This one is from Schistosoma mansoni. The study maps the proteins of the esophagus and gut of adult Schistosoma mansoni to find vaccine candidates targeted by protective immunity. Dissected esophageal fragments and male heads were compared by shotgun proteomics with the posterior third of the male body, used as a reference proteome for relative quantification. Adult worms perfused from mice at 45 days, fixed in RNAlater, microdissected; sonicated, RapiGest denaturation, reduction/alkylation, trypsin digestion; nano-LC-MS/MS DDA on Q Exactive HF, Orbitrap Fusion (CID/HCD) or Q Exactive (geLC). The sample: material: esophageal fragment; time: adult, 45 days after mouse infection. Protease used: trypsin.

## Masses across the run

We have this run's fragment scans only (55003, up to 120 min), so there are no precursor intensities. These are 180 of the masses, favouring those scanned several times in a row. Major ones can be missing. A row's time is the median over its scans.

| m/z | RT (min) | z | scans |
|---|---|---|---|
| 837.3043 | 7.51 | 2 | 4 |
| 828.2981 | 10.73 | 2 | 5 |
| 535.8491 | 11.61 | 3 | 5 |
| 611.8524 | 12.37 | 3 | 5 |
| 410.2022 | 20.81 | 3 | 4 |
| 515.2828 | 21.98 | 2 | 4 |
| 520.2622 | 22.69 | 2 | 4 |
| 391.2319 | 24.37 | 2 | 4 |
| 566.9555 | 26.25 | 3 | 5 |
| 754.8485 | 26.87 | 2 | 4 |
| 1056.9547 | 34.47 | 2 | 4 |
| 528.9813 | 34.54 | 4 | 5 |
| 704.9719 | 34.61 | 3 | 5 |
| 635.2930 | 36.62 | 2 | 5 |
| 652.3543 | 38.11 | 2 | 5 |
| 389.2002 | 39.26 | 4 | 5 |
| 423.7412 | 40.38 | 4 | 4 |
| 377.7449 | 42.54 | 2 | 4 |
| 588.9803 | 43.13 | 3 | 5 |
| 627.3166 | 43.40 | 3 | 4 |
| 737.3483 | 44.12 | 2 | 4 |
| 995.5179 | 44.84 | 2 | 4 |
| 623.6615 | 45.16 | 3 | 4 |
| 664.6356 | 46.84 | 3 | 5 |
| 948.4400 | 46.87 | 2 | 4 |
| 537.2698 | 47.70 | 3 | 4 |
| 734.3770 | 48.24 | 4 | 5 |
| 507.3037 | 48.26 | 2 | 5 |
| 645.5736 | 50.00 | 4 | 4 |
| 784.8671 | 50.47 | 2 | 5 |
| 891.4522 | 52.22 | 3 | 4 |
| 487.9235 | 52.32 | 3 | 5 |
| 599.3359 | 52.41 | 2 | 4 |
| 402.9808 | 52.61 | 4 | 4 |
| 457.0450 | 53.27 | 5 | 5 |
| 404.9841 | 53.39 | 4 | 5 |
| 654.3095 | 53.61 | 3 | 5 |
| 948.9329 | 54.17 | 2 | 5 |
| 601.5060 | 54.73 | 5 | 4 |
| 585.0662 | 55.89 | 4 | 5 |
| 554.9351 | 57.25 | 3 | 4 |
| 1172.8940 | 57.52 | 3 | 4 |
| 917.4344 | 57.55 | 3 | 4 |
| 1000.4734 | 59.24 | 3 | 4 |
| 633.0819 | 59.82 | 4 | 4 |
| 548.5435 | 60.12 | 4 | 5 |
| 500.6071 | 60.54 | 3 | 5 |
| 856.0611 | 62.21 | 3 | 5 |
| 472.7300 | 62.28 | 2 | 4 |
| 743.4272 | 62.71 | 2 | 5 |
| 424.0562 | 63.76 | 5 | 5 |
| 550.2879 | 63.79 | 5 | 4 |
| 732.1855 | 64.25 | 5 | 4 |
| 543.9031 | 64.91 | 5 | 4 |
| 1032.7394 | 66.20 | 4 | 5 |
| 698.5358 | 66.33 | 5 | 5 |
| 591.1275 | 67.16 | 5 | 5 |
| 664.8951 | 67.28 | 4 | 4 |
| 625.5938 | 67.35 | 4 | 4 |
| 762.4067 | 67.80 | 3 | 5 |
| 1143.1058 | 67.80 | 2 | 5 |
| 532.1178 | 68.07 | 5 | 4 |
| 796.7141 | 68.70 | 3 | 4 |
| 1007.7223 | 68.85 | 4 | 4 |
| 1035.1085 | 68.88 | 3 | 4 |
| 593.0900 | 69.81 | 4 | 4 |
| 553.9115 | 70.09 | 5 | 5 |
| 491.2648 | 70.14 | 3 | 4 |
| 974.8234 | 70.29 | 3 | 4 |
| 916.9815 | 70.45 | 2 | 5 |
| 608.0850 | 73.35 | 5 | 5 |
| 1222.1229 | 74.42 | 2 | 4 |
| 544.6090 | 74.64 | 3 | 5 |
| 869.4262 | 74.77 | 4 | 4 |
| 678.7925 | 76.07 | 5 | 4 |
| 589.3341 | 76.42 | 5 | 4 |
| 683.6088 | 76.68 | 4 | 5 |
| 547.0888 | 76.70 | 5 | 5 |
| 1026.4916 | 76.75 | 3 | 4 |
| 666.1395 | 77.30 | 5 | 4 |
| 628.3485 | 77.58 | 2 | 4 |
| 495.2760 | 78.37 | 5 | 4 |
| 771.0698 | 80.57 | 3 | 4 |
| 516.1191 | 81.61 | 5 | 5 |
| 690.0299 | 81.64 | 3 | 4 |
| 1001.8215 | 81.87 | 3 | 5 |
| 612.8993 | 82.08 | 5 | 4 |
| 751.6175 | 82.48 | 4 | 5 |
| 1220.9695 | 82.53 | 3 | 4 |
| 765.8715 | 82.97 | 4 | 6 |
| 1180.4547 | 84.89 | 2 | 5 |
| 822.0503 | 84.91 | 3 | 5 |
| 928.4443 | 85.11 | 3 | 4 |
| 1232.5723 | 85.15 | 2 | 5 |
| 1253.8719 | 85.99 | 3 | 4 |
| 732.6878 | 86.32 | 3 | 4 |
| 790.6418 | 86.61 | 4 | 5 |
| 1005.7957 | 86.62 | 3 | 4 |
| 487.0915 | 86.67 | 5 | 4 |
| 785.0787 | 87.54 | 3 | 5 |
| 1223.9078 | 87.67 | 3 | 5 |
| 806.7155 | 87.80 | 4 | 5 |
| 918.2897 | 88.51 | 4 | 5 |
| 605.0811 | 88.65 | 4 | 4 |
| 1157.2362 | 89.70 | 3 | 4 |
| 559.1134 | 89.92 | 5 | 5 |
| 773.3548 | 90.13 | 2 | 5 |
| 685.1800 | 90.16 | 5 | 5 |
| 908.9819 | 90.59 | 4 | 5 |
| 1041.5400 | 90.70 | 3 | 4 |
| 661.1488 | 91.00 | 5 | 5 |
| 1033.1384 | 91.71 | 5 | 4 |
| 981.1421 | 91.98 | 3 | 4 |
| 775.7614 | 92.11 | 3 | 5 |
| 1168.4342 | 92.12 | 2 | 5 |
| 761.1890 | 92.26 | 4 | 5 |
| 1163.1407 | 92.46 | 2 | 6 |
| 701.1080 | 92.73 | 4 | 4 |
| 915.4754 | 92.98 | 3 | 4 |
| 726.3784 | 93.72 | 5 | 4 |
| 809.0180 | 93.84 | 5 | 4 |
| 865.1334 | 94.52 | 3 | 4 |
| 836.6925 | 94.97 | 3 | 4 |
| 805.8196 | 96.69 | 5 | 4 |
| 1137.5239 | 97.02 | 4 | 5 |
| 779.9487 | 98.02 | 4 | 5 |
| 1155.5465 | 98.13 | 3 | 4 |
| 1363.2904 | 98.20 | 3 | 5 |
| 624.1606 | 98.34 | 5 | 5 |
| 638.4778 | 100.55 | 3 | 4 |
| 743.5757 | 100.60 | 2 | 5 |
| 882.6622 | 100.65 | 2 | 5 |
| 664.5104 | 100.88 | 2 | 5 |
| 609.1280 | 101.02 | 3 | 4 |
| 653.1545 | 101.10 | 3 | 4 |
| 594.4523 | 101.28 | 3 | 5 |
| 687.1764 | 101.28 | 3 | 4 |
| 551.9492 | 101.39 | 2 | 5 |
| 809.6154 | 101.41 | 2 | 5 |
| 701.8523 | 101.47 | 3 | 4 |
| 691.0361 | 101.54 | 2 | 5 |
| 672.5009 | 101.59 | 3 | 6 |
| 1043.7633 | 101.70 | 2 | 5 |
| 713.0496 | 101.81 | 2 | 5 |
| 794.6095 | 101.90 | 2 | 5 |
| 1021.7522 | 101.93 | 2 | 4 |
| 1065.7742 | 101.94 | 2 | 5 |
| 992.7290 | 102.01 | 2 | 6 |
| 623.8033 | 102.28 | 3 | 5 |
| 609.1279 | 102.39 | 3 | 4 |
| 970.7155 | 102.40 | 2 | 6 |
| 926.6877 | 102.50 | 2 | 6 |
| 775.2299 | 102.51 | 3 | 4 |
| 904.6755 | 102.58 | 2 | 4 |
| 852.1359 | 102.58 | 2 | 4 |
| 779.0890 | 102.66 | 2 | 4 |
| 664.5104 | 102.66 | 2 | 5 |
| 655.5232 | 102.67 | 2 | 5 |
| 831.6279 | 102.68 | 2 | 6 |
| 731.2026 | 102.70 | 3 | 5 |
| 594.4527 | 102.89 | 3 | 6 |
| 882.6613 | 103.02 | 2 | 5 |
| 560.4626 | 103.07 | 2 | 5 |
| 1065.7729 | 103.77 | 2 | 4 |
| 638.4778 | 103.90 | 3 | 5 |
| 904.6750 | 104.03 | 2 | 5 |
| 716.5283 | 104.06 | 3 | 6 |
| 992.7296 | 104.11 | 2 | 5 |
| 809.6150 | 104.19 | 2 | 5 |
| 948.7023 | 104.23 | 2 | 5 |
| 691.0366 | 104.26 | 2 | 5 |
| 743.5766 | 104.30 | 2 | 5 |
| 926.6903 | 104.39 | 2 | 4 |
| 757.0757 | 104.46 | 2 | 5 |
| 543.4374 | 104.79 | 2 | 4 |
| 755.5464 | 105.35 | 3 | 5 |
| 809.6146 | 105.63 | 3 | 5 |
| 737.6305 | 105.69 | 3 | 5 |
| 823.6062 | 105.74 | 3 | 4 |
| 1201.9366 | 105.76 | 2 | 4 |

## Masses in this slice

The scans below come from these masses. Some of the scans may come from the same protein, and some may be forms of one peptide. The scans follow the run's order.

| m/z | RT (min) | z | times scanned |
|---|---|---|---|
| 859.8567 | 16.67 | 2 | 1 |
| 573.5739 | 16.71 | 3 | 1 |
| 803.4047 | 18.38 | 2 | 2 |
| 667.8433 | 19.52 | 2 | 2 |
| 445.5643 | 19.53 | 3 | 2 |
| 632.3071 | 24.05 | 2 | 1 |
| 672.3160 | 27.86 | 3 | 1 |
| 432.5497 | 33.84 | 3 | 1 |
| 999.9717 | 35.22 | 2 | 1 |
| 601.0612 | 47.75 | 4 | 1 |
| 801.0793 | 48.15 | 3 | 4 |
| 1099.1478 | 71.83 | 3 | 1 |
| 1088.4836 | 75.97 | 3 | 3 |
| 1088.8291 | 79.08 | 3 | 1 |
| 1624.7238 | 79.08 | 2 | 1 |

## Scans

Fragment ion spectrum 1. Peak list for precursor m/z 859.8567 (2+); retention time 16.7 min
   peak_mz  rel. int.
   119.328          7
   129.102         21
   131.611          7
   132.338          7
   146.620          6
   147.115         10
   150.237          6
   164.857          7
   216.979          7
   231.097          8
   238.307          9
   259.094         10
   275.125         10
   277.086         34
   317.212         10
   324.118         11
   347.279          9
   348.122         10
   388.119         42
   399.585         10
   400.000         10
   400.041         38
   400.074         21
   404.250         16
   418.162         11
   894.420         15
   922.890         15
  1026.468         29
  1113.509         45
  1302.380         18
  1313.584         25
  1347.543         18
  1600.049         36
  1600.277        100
Call: EEM[Oxidation]EASNSEYEKEK
Assignment confidence: highly likely, 90%
Peak identities: y1-H2O = 129.102, y1 = 147.115, a2 = 231.097, b2 = 259.094, M[Oxidation]EA internal = 348.122, b3-H2O = 388.119, y3 = 404.250, y7-H2O = 894.420, y8 = 1026.468, y9 = 1113.509, y11 = 1313.584

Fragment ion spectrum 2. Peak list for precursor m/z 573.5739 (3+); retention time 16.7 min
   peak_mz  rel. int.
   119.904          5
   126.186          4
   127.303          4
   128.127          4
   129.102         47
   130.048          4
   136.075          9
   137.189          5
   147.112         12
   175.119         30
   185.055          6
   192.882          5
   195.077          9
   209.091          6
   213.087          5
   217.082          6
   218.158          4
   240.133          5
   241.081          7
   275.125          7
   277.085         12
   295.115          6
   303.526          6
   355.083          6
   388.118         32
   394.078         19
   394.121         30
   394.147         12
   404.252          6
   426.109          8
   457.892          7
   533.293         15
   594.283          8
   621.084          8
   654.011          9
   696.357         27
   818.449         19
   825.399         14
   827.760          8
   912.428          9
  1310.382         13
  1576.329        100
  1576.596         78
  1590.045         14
Call: EEM[Oxidation]EASNSEYEKEK
Assignment confidence: highly likely, 90%
Peak identities: y1-H2O = 129.102, Y immonium = 136.075, y1 = 147.112, b2-H2O = 241.081, b3-H2O = 388.118, y3 = 404.252, y4 = 533.293, y5 = 696.357, y6 = 825.399, y7 = 912.428

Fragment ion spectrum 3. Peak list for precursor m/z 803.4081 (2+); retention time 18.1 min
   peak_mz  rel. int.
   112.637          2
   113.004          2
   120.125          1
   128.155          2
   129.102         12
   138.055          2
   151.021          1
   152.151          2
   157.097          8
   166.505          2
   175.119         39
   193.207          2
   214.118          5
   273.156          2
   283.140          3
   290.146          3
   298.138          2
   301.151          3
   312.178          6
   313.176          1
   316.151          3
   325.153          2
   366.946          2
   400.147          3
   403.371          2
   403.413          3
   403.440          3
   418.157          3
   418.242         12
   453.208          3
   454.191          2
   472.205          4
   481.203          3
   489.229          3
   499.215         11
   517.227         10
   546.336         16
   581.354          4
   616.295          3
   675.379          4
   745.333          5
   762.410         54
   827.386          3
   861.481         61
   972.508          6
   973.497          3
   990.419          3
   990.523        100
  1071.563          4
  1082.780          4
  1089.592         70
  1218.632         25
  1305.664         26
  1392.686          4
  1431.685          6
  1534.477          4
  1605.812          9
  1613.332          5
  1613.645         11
Call: VGGSSEVEVSEKKDR
Assignment confidence: almost certain, 99%
Peak identities: a2 = 129.102, b2 = 157.097, y1 = 175.119, b3 = 214.118, a4 = 273.156, b4-H2O = 283.140, y2 = 290.146, SEV-H2O internal = 298.138, b4 = 301.151, SEV internal = 316.151, y3 = 418.242, a6 = 489.229, b6-H2O = 499.215, b6 = 517.227, y4 = 546.336, b7 = 616.295, y5 = 675.379, b8 = 745.333, y6 = 762.410, y7 = 861.481, y8-H2O = 972.508, y8-NH3 = 973.497, y8 = 990.523, y9 = 1089.592, y10 = 1218.632, y11 = 1305.664, y12 = 1392.686, b14 = 1431.685, p = 1605.812

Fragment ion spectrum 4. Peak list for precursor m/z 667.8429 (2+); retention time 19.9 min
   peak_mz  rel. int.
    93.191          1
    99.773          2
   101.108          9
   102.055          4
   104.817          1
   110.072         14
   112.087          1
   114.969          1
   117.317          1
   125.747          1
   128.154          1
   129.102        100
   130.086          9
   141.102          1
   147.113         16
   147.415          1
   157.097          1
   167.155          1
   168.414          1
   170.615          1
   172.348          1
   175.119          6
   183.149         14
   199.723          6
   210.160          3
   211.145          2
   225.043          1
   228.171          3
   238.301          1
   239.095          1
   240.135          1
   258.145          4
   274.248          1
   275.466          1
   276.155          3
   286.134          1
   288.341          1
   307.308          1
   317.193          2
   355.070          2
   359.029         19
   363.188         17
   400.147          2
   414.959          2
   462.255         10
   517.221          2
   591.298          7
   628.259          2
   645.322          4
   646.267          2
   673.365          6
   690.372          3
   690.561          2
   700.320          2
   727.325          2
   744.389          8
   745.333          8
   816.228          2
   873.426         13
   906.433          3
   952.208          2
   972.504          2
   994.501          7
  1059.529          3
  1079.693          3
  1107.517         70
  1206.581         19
Call: KVGGSSEVEVSEK
Assignment confidence: almost certain, 99%
Peak identities: a1 = 101.108, E immonium = 102.055, y1-H2O = 129.102, y1-NH3 = 130.086, y1 = 147.113, VG internal = 157.097, b2-H2O = 210.160, b2-NH3 = 211.145, b2 = 228.171, y2-H2O = 258.145, y2 = 276.155, y3 = 363.188, y4 = 462.255, y5 = 591.298, b7 = 645.322, y6 = 690.372, b8 = 744.389, b9 = 873.426, b10 = 972.504, b11 = 1059.529, y11 = 1107.517, y12 = 1206.581

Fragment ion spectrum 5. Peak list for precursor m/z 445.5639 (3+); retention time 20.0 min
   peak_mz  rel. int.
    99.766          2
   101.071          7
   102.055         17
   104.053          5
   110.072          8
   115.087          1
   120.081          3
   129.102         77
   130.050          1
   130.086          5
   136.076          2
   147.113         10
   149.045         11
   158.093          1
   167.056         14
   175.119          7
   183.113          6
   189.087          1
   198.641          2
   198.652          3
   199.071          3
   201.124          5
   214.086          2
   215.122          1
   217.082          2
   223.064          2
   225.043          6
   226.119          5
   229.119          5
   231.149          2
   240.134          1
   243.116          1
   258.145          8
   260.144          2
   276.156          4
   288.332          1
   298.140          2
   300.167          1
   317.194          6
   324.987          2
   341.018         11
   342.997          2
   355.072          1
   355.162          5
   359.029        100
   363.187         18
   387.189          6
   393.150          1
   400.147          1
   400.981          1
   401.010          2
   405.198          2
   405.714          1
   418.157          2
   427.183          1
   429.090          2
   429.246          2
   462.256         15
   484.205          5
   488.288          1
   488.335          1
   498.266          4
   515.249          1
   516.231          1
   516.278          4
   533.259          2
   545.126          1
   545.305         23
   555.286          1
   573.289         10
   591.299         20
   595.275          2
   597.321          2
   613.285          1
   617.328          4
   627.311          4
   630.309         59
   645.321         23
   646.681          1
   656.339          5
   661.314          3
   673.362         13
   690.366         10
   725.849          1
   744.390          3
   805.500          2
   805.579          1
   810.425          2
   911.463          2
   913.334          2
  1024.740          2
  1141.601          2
The same neutral mass as scan 4, at another charge and at about the same time. Recurring here: that scan's b7, b8, y1, y2, y3, y4, y5 and y6.
Call: KVGGSSEVEVSEK
Assignment confidence: almost certain, 99%
Peak identities: E immonium = 102.055, y1-H2O = 129.102, y1-NH3 = 130.086, y1 = 147.113, y2-H2O = 258.145, y2 = 276.156, y3 = 363.187, b5 = 429.246, y4 = 462.256, b6-H2O = 498.266, b6 = 516.278, y5-H2O = 573.289, y5 = 591.299, a7 = 617.328, b7-H2O = 627.311, b7 = 645.321, y6 = 690.366, b8 = 744.390

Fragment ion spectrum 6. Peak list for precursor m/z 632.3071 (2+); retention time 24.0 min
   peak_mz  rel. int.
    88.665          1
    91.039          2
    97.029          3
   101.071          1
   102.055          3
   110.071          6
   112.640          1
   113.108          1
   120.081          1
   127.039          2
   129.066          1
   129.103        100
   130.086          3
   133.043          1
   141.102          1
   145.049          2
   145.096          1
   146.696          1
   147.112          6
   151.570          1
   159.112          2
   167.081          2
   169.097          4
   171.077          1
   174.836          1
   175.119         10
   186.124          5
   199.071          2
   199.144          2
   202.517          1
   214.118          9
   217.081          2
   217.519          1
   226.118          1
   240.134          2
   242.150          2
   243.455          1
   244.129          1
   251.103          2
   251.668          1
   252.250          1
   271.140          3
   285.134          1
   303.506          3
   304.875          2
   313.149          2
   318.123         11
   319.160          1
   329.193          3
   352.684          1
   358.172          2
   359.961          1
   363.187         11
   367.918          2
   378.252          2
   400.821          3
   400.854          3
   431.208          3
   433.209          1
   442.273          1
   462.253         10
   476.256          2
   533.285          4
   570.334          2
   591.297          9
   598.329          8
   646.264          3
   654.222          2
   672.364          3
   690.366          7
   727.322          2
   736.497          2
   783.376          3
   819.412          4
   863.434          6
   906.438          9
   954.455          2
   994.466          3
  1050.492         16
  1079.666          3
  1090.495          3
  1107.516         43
Compared with scan 5, this peptide measures about 71.07 Da lighter. Shared peaks include scan 5's y1, y3, y4, y5 and y6. Moved by the same mass: scan 5's b5 to 358.172 (b4 here).
Call: [Carbamidomethyl]-VGGSSEVEVSEK
Assignment confidence: highly likely, 85%
Lower-ranked matches: none of these (less likely, 15%)
Peak identities: E immonium = 102.055, a1 = 129.103, y1-NH3 = 130.086, y1 = 147.112, a2 = 186.124, SE-H2O internal = 199.071, b2 = 214.118, SE internal = 217.081, b3 = 271.140, b4 = 358.172, y3 = 363.187, y4 = 462.253, y5 = 591.297, y6 = 690.366, y7 = 819.412, y8 = 906.438, y10 = 1050.492, y11-NH3 = 1090.495, y11 = 1107.516

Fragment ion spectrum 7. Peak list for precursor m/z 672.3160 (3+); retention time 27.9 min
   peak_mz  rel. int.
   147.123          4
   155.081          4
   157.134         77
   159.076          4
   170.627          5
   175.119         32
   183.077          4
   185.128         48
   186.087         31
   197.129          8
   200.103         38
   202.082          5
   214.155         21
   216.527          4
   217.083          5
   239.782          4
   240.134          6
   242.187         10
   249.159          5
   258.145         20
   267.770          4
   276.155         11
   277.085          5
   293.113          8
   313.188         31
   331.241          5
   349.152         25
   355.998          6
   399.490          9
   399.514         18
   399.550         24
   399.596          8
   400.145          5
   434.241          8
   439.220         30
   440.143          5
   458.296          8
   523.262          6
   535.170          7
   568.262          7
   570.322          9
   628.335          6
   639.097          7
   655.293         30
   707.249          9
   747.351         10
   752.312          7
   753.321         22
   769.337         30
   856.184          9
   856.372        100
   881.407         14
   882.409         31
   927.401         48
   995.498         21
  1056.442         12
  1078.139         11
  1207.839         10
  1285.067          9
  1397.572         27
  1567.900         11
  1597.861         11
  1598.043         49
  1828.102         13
Call: IAQIKEEM[Oxidation]EASNSEYEK
Assignment confidence: almost certain, 99%
Peak identities: a2 = 157.134, AS internal = 159.076, b2 = 185.128, AQ internal = 200.103, SN internal = 202.082, SE internal = 217.083, IK internal = 242.187, y2-H2O = 258.145, y2 = 276.155, EM[Oxidation] internal = 277.085, EY internal = 293.113, b3 = 313.188, y3 = 439.220, EEM[Oxidation]E internal = 535.170, y4 = 568.262, y5 = 655.293, y6-NH3 = 752.312, y6 = 769.337, y7 = 856.372, y8 = 927.401, y9 = 1056.442, y12-CH4SO = 1397.572
Probably mixed in: ANYLKDDQYGR [z=2] - y1 = 175.119, b2 = 186.087, b3 = 349.152, y4 = 523.262, y6 = 753.321, y7 = 881.407

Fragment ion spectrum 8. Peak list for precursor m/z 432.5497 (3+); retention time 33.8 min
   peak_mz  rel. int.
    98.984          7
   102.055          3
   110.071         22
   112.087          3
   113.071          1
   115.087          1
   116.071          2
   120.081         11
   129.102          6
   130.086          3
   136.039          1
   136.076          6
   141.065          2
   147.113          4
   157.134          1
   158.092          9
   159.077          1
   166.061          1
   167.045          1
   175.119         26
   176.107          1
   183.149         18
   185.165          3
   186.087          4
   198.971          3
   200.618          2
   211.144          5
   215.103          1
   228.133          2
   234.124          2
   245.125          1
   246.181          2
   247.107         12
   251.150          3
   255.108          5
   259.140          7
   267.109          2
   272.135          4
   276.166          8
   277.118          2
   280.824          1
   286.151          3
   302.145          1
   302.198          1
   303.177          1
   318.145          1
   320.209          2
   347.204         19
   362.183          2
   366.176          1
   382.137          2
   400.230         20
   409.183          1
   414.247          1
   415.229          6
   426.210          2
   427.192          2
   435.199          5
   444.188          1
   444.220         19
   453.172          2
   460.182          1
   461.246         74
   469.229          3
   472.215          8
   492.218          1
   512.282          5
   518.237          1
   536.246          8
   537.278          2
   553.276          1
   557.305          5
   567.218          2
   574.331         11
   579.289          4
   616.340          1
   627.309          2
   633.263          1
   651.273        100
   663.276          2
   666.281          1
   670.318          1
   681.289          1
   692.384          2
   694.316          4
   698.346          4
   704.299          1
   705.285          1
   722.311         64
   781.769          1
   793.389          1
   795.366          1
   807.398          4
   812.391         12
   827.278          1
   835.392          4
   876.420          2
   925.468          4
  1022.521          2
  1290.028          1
Call: DRYTDALNATR
Assignment confidence: almost certain, 99%
Peak identities: R-NH3 immonium = 112.087, Y immonium = 136.076, y1-NH3 = 158.092, y1 = 175.119, NA internal = 186.087, LN internal = 228.133, b2-NH3 = 255.108, y2-NH3 = 259.140, b2 = 272.135, y2 = 276.166, y3 = 347.204, b3 = 435.199, y4-NH3 = 444.220, y4 = 461.246, b4-H2O = 518.237, b4 = 536.246, y5-NH3 = 557.305, y5 = 574.331, b5-H2O = 633.263, b5 = 651.273, a6 = 694.316, b6-H2O = 704.299, b6-NH3 = 705.285, b6 = 722.311, a7 = 807.398, b7 = 835.392

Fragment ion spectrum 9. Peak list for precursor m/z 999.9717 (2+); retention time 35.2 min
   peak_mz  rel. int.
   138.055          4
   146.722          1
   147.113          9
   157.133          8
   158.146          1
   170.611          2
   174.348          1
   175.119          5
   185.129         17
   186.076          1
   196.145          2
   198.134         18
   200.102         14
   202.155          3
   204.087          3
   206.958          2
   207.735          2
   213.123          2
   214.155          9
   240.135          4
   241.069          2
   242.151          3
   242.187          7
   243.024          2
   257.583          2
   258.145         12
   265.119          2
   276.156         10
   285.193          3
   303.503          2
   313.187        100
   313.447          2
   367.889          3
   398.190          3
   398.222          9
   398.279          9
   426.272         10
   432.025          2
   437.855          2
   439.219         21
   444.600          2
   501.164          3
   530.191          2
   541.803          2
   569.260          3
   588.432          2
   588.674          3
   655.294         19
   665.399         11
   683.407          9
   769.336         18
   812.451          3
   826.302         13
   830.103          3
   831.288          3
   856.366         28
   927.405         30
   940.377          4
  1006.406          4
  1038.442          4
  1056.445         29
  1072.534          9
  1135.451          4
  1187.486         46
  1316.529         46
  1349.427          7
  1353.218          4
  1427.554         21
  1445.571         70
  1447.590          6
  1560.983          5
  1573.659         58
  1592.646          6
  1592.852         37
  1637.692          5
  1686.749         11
Relative to scan 7, this peptide measures about 16.00 Da lighter. The peaks in common include scan 7's b3, y2, y3, y5, y6, y7, y8 and y9.
Call: IAQIKEEMEASNSEYEK
Assignment confidence: almost certain, 99%
Peak identities: y1 = 147.113, a2 = 157.133, b2 = 185.129, AQ internal = 200.102, QI-CO internal = 214.155, QI internal = 242.151, IK internal = 242.187, y2-H2O = 258.145, y2 = 276.156, a3 = 285.193, b3 = 313.187, a4 = 398.279, b4 = 426.272, y3 = 439.219, y5 = 655.294, b6-H2O = 665.399, b6 = 683.407, y6 = 769.336, b7 = 812.451, y7 = 856.366, y8 = 927.405, y9-H2O = 1038.442, y9 = 1056.445, b9 = 1072.534, y10 = 1187.486, y11 = 1316.529, y12-H2O = 1427.554, y12 = 1445.571, y13 = 1573.659, y14 = 1686.749

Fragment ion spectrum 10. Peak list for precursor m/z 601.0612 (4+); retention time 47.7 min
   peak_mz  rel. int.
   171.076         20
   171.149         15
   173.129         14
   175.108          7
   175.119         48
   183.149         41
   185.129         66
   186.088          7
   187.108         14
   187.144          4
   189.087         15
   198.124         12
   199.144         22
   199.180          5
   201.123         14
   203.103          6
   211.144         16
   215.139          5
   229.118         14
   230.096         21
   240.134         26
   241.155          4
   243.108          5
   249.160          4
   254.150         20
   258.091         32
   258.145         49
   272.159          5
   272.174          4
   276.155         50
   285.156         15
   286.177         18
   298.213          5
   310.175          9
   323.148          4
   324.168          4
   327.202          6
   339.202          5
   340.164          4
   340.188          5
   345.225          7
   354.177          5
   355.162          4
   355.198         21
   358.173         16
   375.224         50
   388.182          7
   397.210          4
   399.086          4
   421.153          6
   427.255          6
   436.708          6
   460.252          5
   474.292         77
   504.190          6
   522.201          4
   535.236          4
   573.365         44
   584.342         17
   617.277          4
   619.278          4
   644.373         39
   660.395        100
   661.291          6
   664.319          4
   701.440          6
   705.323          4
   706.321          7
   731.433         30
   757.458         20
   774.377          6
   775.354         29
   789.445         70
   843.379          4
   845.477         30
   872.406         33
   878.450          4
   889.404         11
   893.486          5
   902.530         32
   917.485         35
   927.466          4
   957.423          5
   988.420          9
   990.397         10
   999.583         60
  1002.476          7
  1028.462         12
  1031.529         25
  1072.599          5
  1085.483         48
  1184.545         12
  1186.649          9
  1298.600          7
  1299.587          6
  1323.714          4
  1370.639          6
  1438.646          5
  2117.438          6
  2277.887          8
Call: ALSTPC[Carbamidomethyl]YTIAHNAGVNASVVVEK
Assignment confidence: almost certain, 99%
Peak identities: b2 = 185.129, NAG internal = 243.108, b3-H2O = 254.150, y2-H2O = 258.145, b3 = 272.159, y2 = 276.155, VNA internal = 285.156, TIA internal = 286.177, VVV internal = 298.213, AHN internal = 323.148, b4-H2O = 355.198, y3 = 375.224, PC[Carbamidomethyl]Y internal = 421.153, VVVE internal = 427.255, y4 = 474.292, TPC[Carbamidomethyl]Y internal = 522.201, y5 = 573.365, y6 = 660.395, PC[Carbamidomethyl]YTIA internal = 706.321, y7 = 731.433, b7-H2O = 775.354, y8 = 845.477, y11 = 1072.599, y12 = 1186.649, y13 = 1323.714

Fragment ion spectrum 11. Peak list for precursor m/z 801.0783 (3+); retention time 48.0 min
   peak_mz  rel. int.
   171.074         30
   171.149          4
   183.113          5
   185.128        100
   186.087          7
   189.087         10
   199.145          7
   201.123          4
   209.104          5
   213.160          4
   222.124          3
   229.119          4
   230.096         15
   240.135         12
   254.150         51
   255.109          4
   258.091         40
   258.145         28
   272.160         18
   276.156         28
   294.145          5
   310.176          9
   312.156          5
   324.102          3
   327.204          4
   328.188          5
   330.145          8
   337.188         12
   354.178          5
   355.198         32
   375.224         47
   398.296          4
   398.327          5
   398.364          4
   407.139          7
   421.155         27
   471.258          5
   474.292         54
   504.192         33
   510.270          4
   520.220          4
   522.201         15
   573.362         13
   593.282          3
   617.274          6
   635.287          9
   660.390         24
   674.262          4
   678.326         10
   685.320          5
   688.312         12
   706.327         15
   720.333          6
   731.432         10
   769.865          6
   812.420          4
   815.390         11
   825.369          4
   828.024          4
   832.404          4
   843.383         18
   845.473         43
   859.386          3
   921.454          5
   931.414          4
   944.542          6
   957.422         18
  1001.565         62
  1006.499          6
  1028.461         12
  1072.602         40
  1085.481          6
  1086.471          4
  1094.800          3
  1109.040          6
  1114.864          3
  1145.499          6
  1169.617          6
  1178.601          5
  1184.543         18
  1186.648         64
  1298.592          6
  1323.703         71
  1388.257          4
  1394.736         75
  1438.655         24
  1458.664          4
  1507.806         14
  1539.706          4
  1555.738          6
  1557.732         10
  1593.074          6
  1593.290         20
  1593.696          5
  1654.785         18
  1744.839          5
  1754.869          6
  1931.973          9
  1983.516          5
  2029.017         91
Same neutral mass as scan 10, in a different charge state and at about the same time. Shared peaks include scan 10's y4, y5, y6, y7, y8, y11, y12 and y13.
Call: ALSTPC[Carbamidomethyl]YTIAHNAGVNASVVVEK
Assignment confidence: almost certain, 99%
Peak identities: VV-CO internal = 171.149, LS-H2O internal = 183.113, b2 = 185.128, NA internal = 186.087, ST internal = 189.087, VV internal = 199.145, LS internal = 201.123, AH internal = 209.104, VE internal = 229.119, PC[Carbamidomethyl]-CO internal = 230.096, b3-H2O = 254.150, PC[Carbamidomethyl] internal = 258.091, y2-H2O = 258.145, b3 = 272.160, y2 = 276.156, VVE-H2O internal = 310.176, C[Carbamidomethyl]Y internal = 324.102, VVE internal = 328.188, b4-H2O = 355.198, y3 = 375.224, PC[Carbamidomethyl]Y internal = 421.155, y4 = 474.292, TPC[Carbamidomethyl]Y internal = 522.201, y5 = 573.362, PC[Carbamidomethyl]YTI internal = 635.287, y6 = 660.390, PC[Carbamidomethyl]YTIA internal = 706.327, b14-H2O++ = 720.333, y7 = 731.432, y8 = 845.473, y9 = 944.542, y10 = 1001.565, y19-NH3++ = 1006.499, y11 = 1072.602, y12-NH3 = 1169.617, y12 = 1186.648, y13 = 1323.703, y14 = 1394.736, y18 = 1931.973, y19 = 2029.017

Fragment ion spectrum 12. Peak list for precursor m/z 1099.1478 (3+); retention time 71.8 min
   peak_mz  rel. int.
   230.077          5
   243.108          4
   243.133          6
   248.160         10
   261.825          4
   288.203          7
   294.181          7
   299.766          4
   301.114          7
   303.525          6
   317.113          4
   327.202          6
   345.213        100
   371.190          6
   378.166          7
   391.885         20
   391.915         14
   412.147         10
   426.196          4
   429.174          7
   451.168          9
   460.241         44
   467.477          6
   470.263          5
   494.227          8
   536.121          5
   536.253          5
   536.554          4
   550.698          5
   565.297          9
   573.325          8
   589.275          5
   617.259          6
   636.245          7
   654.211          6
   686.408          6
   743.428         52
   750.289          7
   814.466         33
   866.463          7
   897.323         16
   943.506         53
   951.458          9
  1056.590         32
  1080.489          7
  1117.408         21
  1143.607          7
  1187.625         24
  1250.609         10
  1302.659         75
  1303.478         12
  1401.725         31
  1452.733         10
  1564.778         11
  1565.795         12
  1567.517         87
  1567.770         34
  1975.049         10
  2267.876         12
Call: VMGM[Dioxidation]GQNM[Oxidation]GYDAQNDAYVDMIEAGIIDPTK
Assignment confidence: about even, 45%
Lower-ranked matches: VM[Dioxidation]GMGQNM[Oxidation]GYDAQNDAYVDMIEAGIIDPTK (about even, 45%); none of these (less likely, 10%)
Peak identities (first sequence): ND internal = 230.077, QN internal = 243.108, IE internal = 243.133, y2 = 248.160, NDA internal = 301.114, y3-H2O = 327.202, y3 = 345.213, IEAG internal = 371.190, YVD internal = 378.166, DAQN internal = 429.174, b4 = 451.168, y4 = 460.241, y5 = 573.325, b6 = 636.245, y6 = 686.408, y7 = 743.428, b7 = 750.289, y8 = 814.466, b8 = 897.323, y9 = 943.506, y10 = 1056.590, b10 = 1117.408, y11 = 1187.625, y12 = 1302.659, b12 = 1303.478, y13 = 1401.725, y14 = 1564.778, y14 13C = 1565.795

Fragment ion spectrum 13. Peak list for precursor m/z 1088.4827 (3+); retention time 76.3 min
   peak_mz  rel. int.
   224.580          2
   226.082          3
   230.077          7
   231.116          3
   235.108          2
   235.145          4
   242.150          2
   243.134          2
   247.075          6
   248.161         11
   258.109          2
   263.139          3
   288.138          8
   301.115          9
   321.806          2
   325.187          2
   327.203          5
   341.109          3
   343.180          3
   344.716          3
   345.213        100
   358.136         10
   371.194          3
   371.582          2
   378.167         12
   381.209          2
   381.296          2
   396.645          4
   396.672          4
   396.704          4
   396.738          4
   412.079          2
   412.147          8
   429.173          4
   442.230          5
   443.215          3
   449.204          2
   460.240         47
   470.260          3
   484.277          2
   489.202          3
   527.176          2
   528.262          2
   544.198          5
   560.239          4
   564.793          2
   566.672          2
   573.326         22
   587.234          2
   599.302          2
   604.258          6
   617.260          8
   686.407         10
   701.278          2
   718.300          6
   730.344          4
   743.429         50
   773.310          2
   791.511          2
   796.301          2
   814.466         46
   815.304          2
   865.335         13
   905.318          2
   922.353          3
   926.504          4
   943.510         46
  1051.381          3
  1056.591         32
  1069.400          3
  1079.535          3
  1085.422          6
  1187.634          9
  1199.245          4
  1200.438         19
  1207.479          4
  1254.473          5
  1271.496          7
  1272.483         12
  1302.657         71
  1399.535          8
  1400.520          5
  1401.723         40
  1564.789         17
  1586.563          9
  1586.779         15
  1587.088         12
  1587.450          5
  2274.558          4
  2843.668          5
Call: VMGMGQNM[Oxidation]GYDAQNDAYVDMIEAGIIDPTK
Assignment confidence: almost certain, 99%
Peak identities: ND internal = 230.077, b2 = 231.116, AY internal = 235.108, YV-CO internal = 235.145, AGI internal = 242.150, IE internal = 243.134, DM internal = 247.075, y2 = 248.161, EAG internal = 258.109, YV internal = 263.139, b3 = 288.138, NDA internal = 301.115, y3-H2O = 327.203, y3 = 345.213, QND internal = 358.136, IEAG internal = 371.194, YVD internal = 378.167, DAQN internal = 429.173, y4-H2O = 442.230, y4-NH3 = 443.215, DAYV internal = 449.204, y4 = 460.240, DMIE internal = 489.202, y5 = 573.326, b6-NH3 = 587.234, b6 = 604.258, y6 = 686.407, b7-NH3 = 701.278, b7 = 718.300, y7 = 743.429, y8 = 814.466, b8 = 865.335, b9 = 922.353, y9 = 943.510, y10 = 1056.591, b10 = 1085.422, y11 = 1187.634, b11 = 1200.438, b12-CH4SO = 1207.479, b12 = 1271.496, y12 = 1302.657, b13 = 1399.535, y13 = 1401.723, y14 = 1564.789

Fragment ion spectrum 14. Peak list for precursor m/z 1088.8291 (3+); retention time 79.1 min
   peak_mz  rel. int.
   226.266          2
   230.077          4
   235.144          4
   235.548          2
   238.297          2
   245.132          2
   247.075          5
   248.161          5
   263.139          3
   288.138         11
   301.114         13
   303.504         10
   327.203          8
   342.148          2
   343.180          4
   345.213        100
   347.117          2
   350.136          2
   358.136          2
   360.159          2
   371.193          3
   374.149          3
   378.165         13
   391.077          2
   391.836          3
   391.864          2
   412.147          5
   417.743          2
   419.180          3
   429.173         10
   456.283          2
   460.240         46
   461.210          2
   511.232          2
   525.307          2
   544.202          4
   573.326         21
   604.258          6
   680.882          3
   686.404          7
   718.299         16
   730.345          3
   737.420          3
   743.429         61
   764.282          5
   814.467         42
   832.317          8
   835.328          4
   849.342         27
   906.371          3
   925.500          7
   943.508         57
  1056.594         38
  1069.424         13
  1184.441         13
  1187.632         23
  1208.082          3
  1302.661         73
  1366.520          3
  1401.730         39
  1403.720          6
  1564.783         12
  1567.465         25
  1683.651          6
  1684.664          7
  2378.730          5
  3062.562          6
Call: VMGMGQNM[Oxidation]GYDAQNDAYVDMIEAGIIDPTK picked at isotope +1
Assignment confidence: highly likely, 85%
Lower-ranked matches: none of these (less likely, 15%)
Peak identities: ND internal = 230.077, YV-CO internal = 235.144, MI internal = 245.132, DM internal = 247.075, y2 = 248.161, YV internal = 263.139, b3 = 288.138, NDA internal = 301.114, y3-H2O = 327.203, y3 = 345.213, YDA internal = 350.136, QND internal = 358.136, DMI internal = 360.159, IEAG internal = 371.193, GMGQ internal = 374.149, YVD internal = 378.165, b4 = 419.180, DAQN internal = 429.173, y4 = 460.240, y5 = 573.326, b6 = 604.258, y6 = 686.404, b7 = 718.299, y7 = 743.429, y8 = 814.467, y9-H2O = 925.500, y9 = 943.508, y10 = 1056.594, y11 = 1187.632, y12 = 1302.661, y13 = 1401.730, y14 = 1564.783

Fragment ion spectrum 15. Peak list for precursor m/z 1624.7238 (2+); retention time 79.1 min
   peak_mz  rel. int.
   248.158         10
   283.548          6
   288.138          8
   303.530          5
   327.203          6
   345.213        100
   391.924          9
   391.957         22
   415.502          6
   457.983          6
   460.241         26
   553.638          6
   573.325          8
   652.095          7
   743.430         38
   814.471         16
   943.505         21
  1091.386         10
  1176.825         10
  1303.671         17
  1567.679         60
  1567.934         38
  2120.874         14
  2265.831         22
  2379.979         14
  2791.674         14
Call: VMGMGQNMGYDAQNDAYVDMIEAGIIDPTK picked at isotope +1
Assignment confidence: more likely than not, 70%
Lower-ranked matches: VMGMGQNMGYDAQN[Deamidated]DAYVDMIEAGIIDPTK (less likely, 5%); VMGMGQN[Deamidated]MGYDAQNDAYVDMIEAGIIDPTK (less likely, 5%); none of these (less likely, 20%)
Peak identities (first sequence): y2 = 248.158, b3 = 288.138, y3-H2O = 327.203, y3 = 345.213, y4 = 460.241, y5 = 573.325, y7 = 743.430, y8 = 814.471, y9 = 943.505

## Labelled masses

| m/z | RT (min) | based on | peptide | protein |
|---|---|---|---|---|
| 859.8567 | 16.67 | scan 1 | EEM[Oxidation]EASNSEYEKEK | Heat shock protein HSP60, putative (A0A3Q0KC41) |
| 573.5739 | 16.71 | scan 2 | EEM[Oxidation]EASNSEYEKEK | Heat shock protein HSP60, putative (A0A3Q0KC41) |
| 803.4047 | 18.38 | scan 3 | VGGSSEVEVSEKKDR | Heat shock protein HSP60, putative (A0A3Q0KC41) |
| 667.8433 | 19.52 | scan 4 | KVGGSSEVEVSEK | Heat shock protein HSP60, putative (A0A3Q0KC41) |
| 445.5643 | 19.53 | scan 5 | KVGGSSEVEVSEK | Heat shock protein HSP60, putative (A0A3Q0KC41) |
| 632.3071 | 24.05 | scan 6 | [Carbamidomethyl]-VGGSSEVEVSEK | Heat shock protein HSP60, putative (A0A3Q0KC41) |
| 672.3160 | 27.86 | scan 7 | IAQIKEEM[Oxidation]EASNSEYEK | Heat shock protein HSP60, putative (A0A3Q0KC41) |
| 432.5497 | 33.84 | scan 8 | DRYTDALNATR | Heat shock protein HSP60, putative (A0A3Q0KC41) |
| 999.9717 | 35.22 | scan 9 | IAQIKEEMEASNSEYEK | Heat shock protein HSP60, putative (A0A3Q0KC41) |
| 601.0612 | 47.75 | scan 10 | ALSTPC[Carbamidomethyl]YTIAHNAGVNASVVVEK | Heat shock protein HSP60, putative (A0A3Q0KC41) |
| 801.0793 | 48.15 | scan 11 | ALSTPC[Carbamidomethyl]YTIAHNAGVNASVVVEK | Heat shock protein HSP60, putative (A0A3Q0KC41) |
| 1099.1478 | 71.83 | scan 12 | VMGM[Dioxidation]GQNM[Oxidation]GYDAQNDAYVDMIEAGIIDPTK (site uncertain) | Heat shock protein HSP60, putative (A0A3Q0KC41) |
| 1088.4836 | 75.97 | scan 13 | VMGMGQNM[Oxidation]GYDAQNDAYVDMIEAGIIDPTK | Heat shock protein HSP60, putative (A0A3Q0KC41) |
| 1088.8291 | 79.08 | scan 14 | VMGMGQNM[Oxidation]GYDAQNDAYVDMIEAGIIDPTK picked at isotope +1 | Heat shock protein HSP60, putative (A0A3Q0KC41) |
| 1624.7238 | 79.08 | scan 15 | VMGMGQNMGYDAQNDAYVDMIEAGIIDPTK picked at isotope +1 (uncertain) | Heat shock protein HSP60, putative (A0A3Q0KC41) |

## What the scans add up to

- Scans 1, 2, 3, 4, 5, 6, 7, 8, 9, 10, 11, 12, 13, 14 and 15: 8 peptides of Heat shock protein HSP60, putative (A0A3Q0KC41). These scans cover residues 369-387, 403-427 and 469-521 of its 572 residues.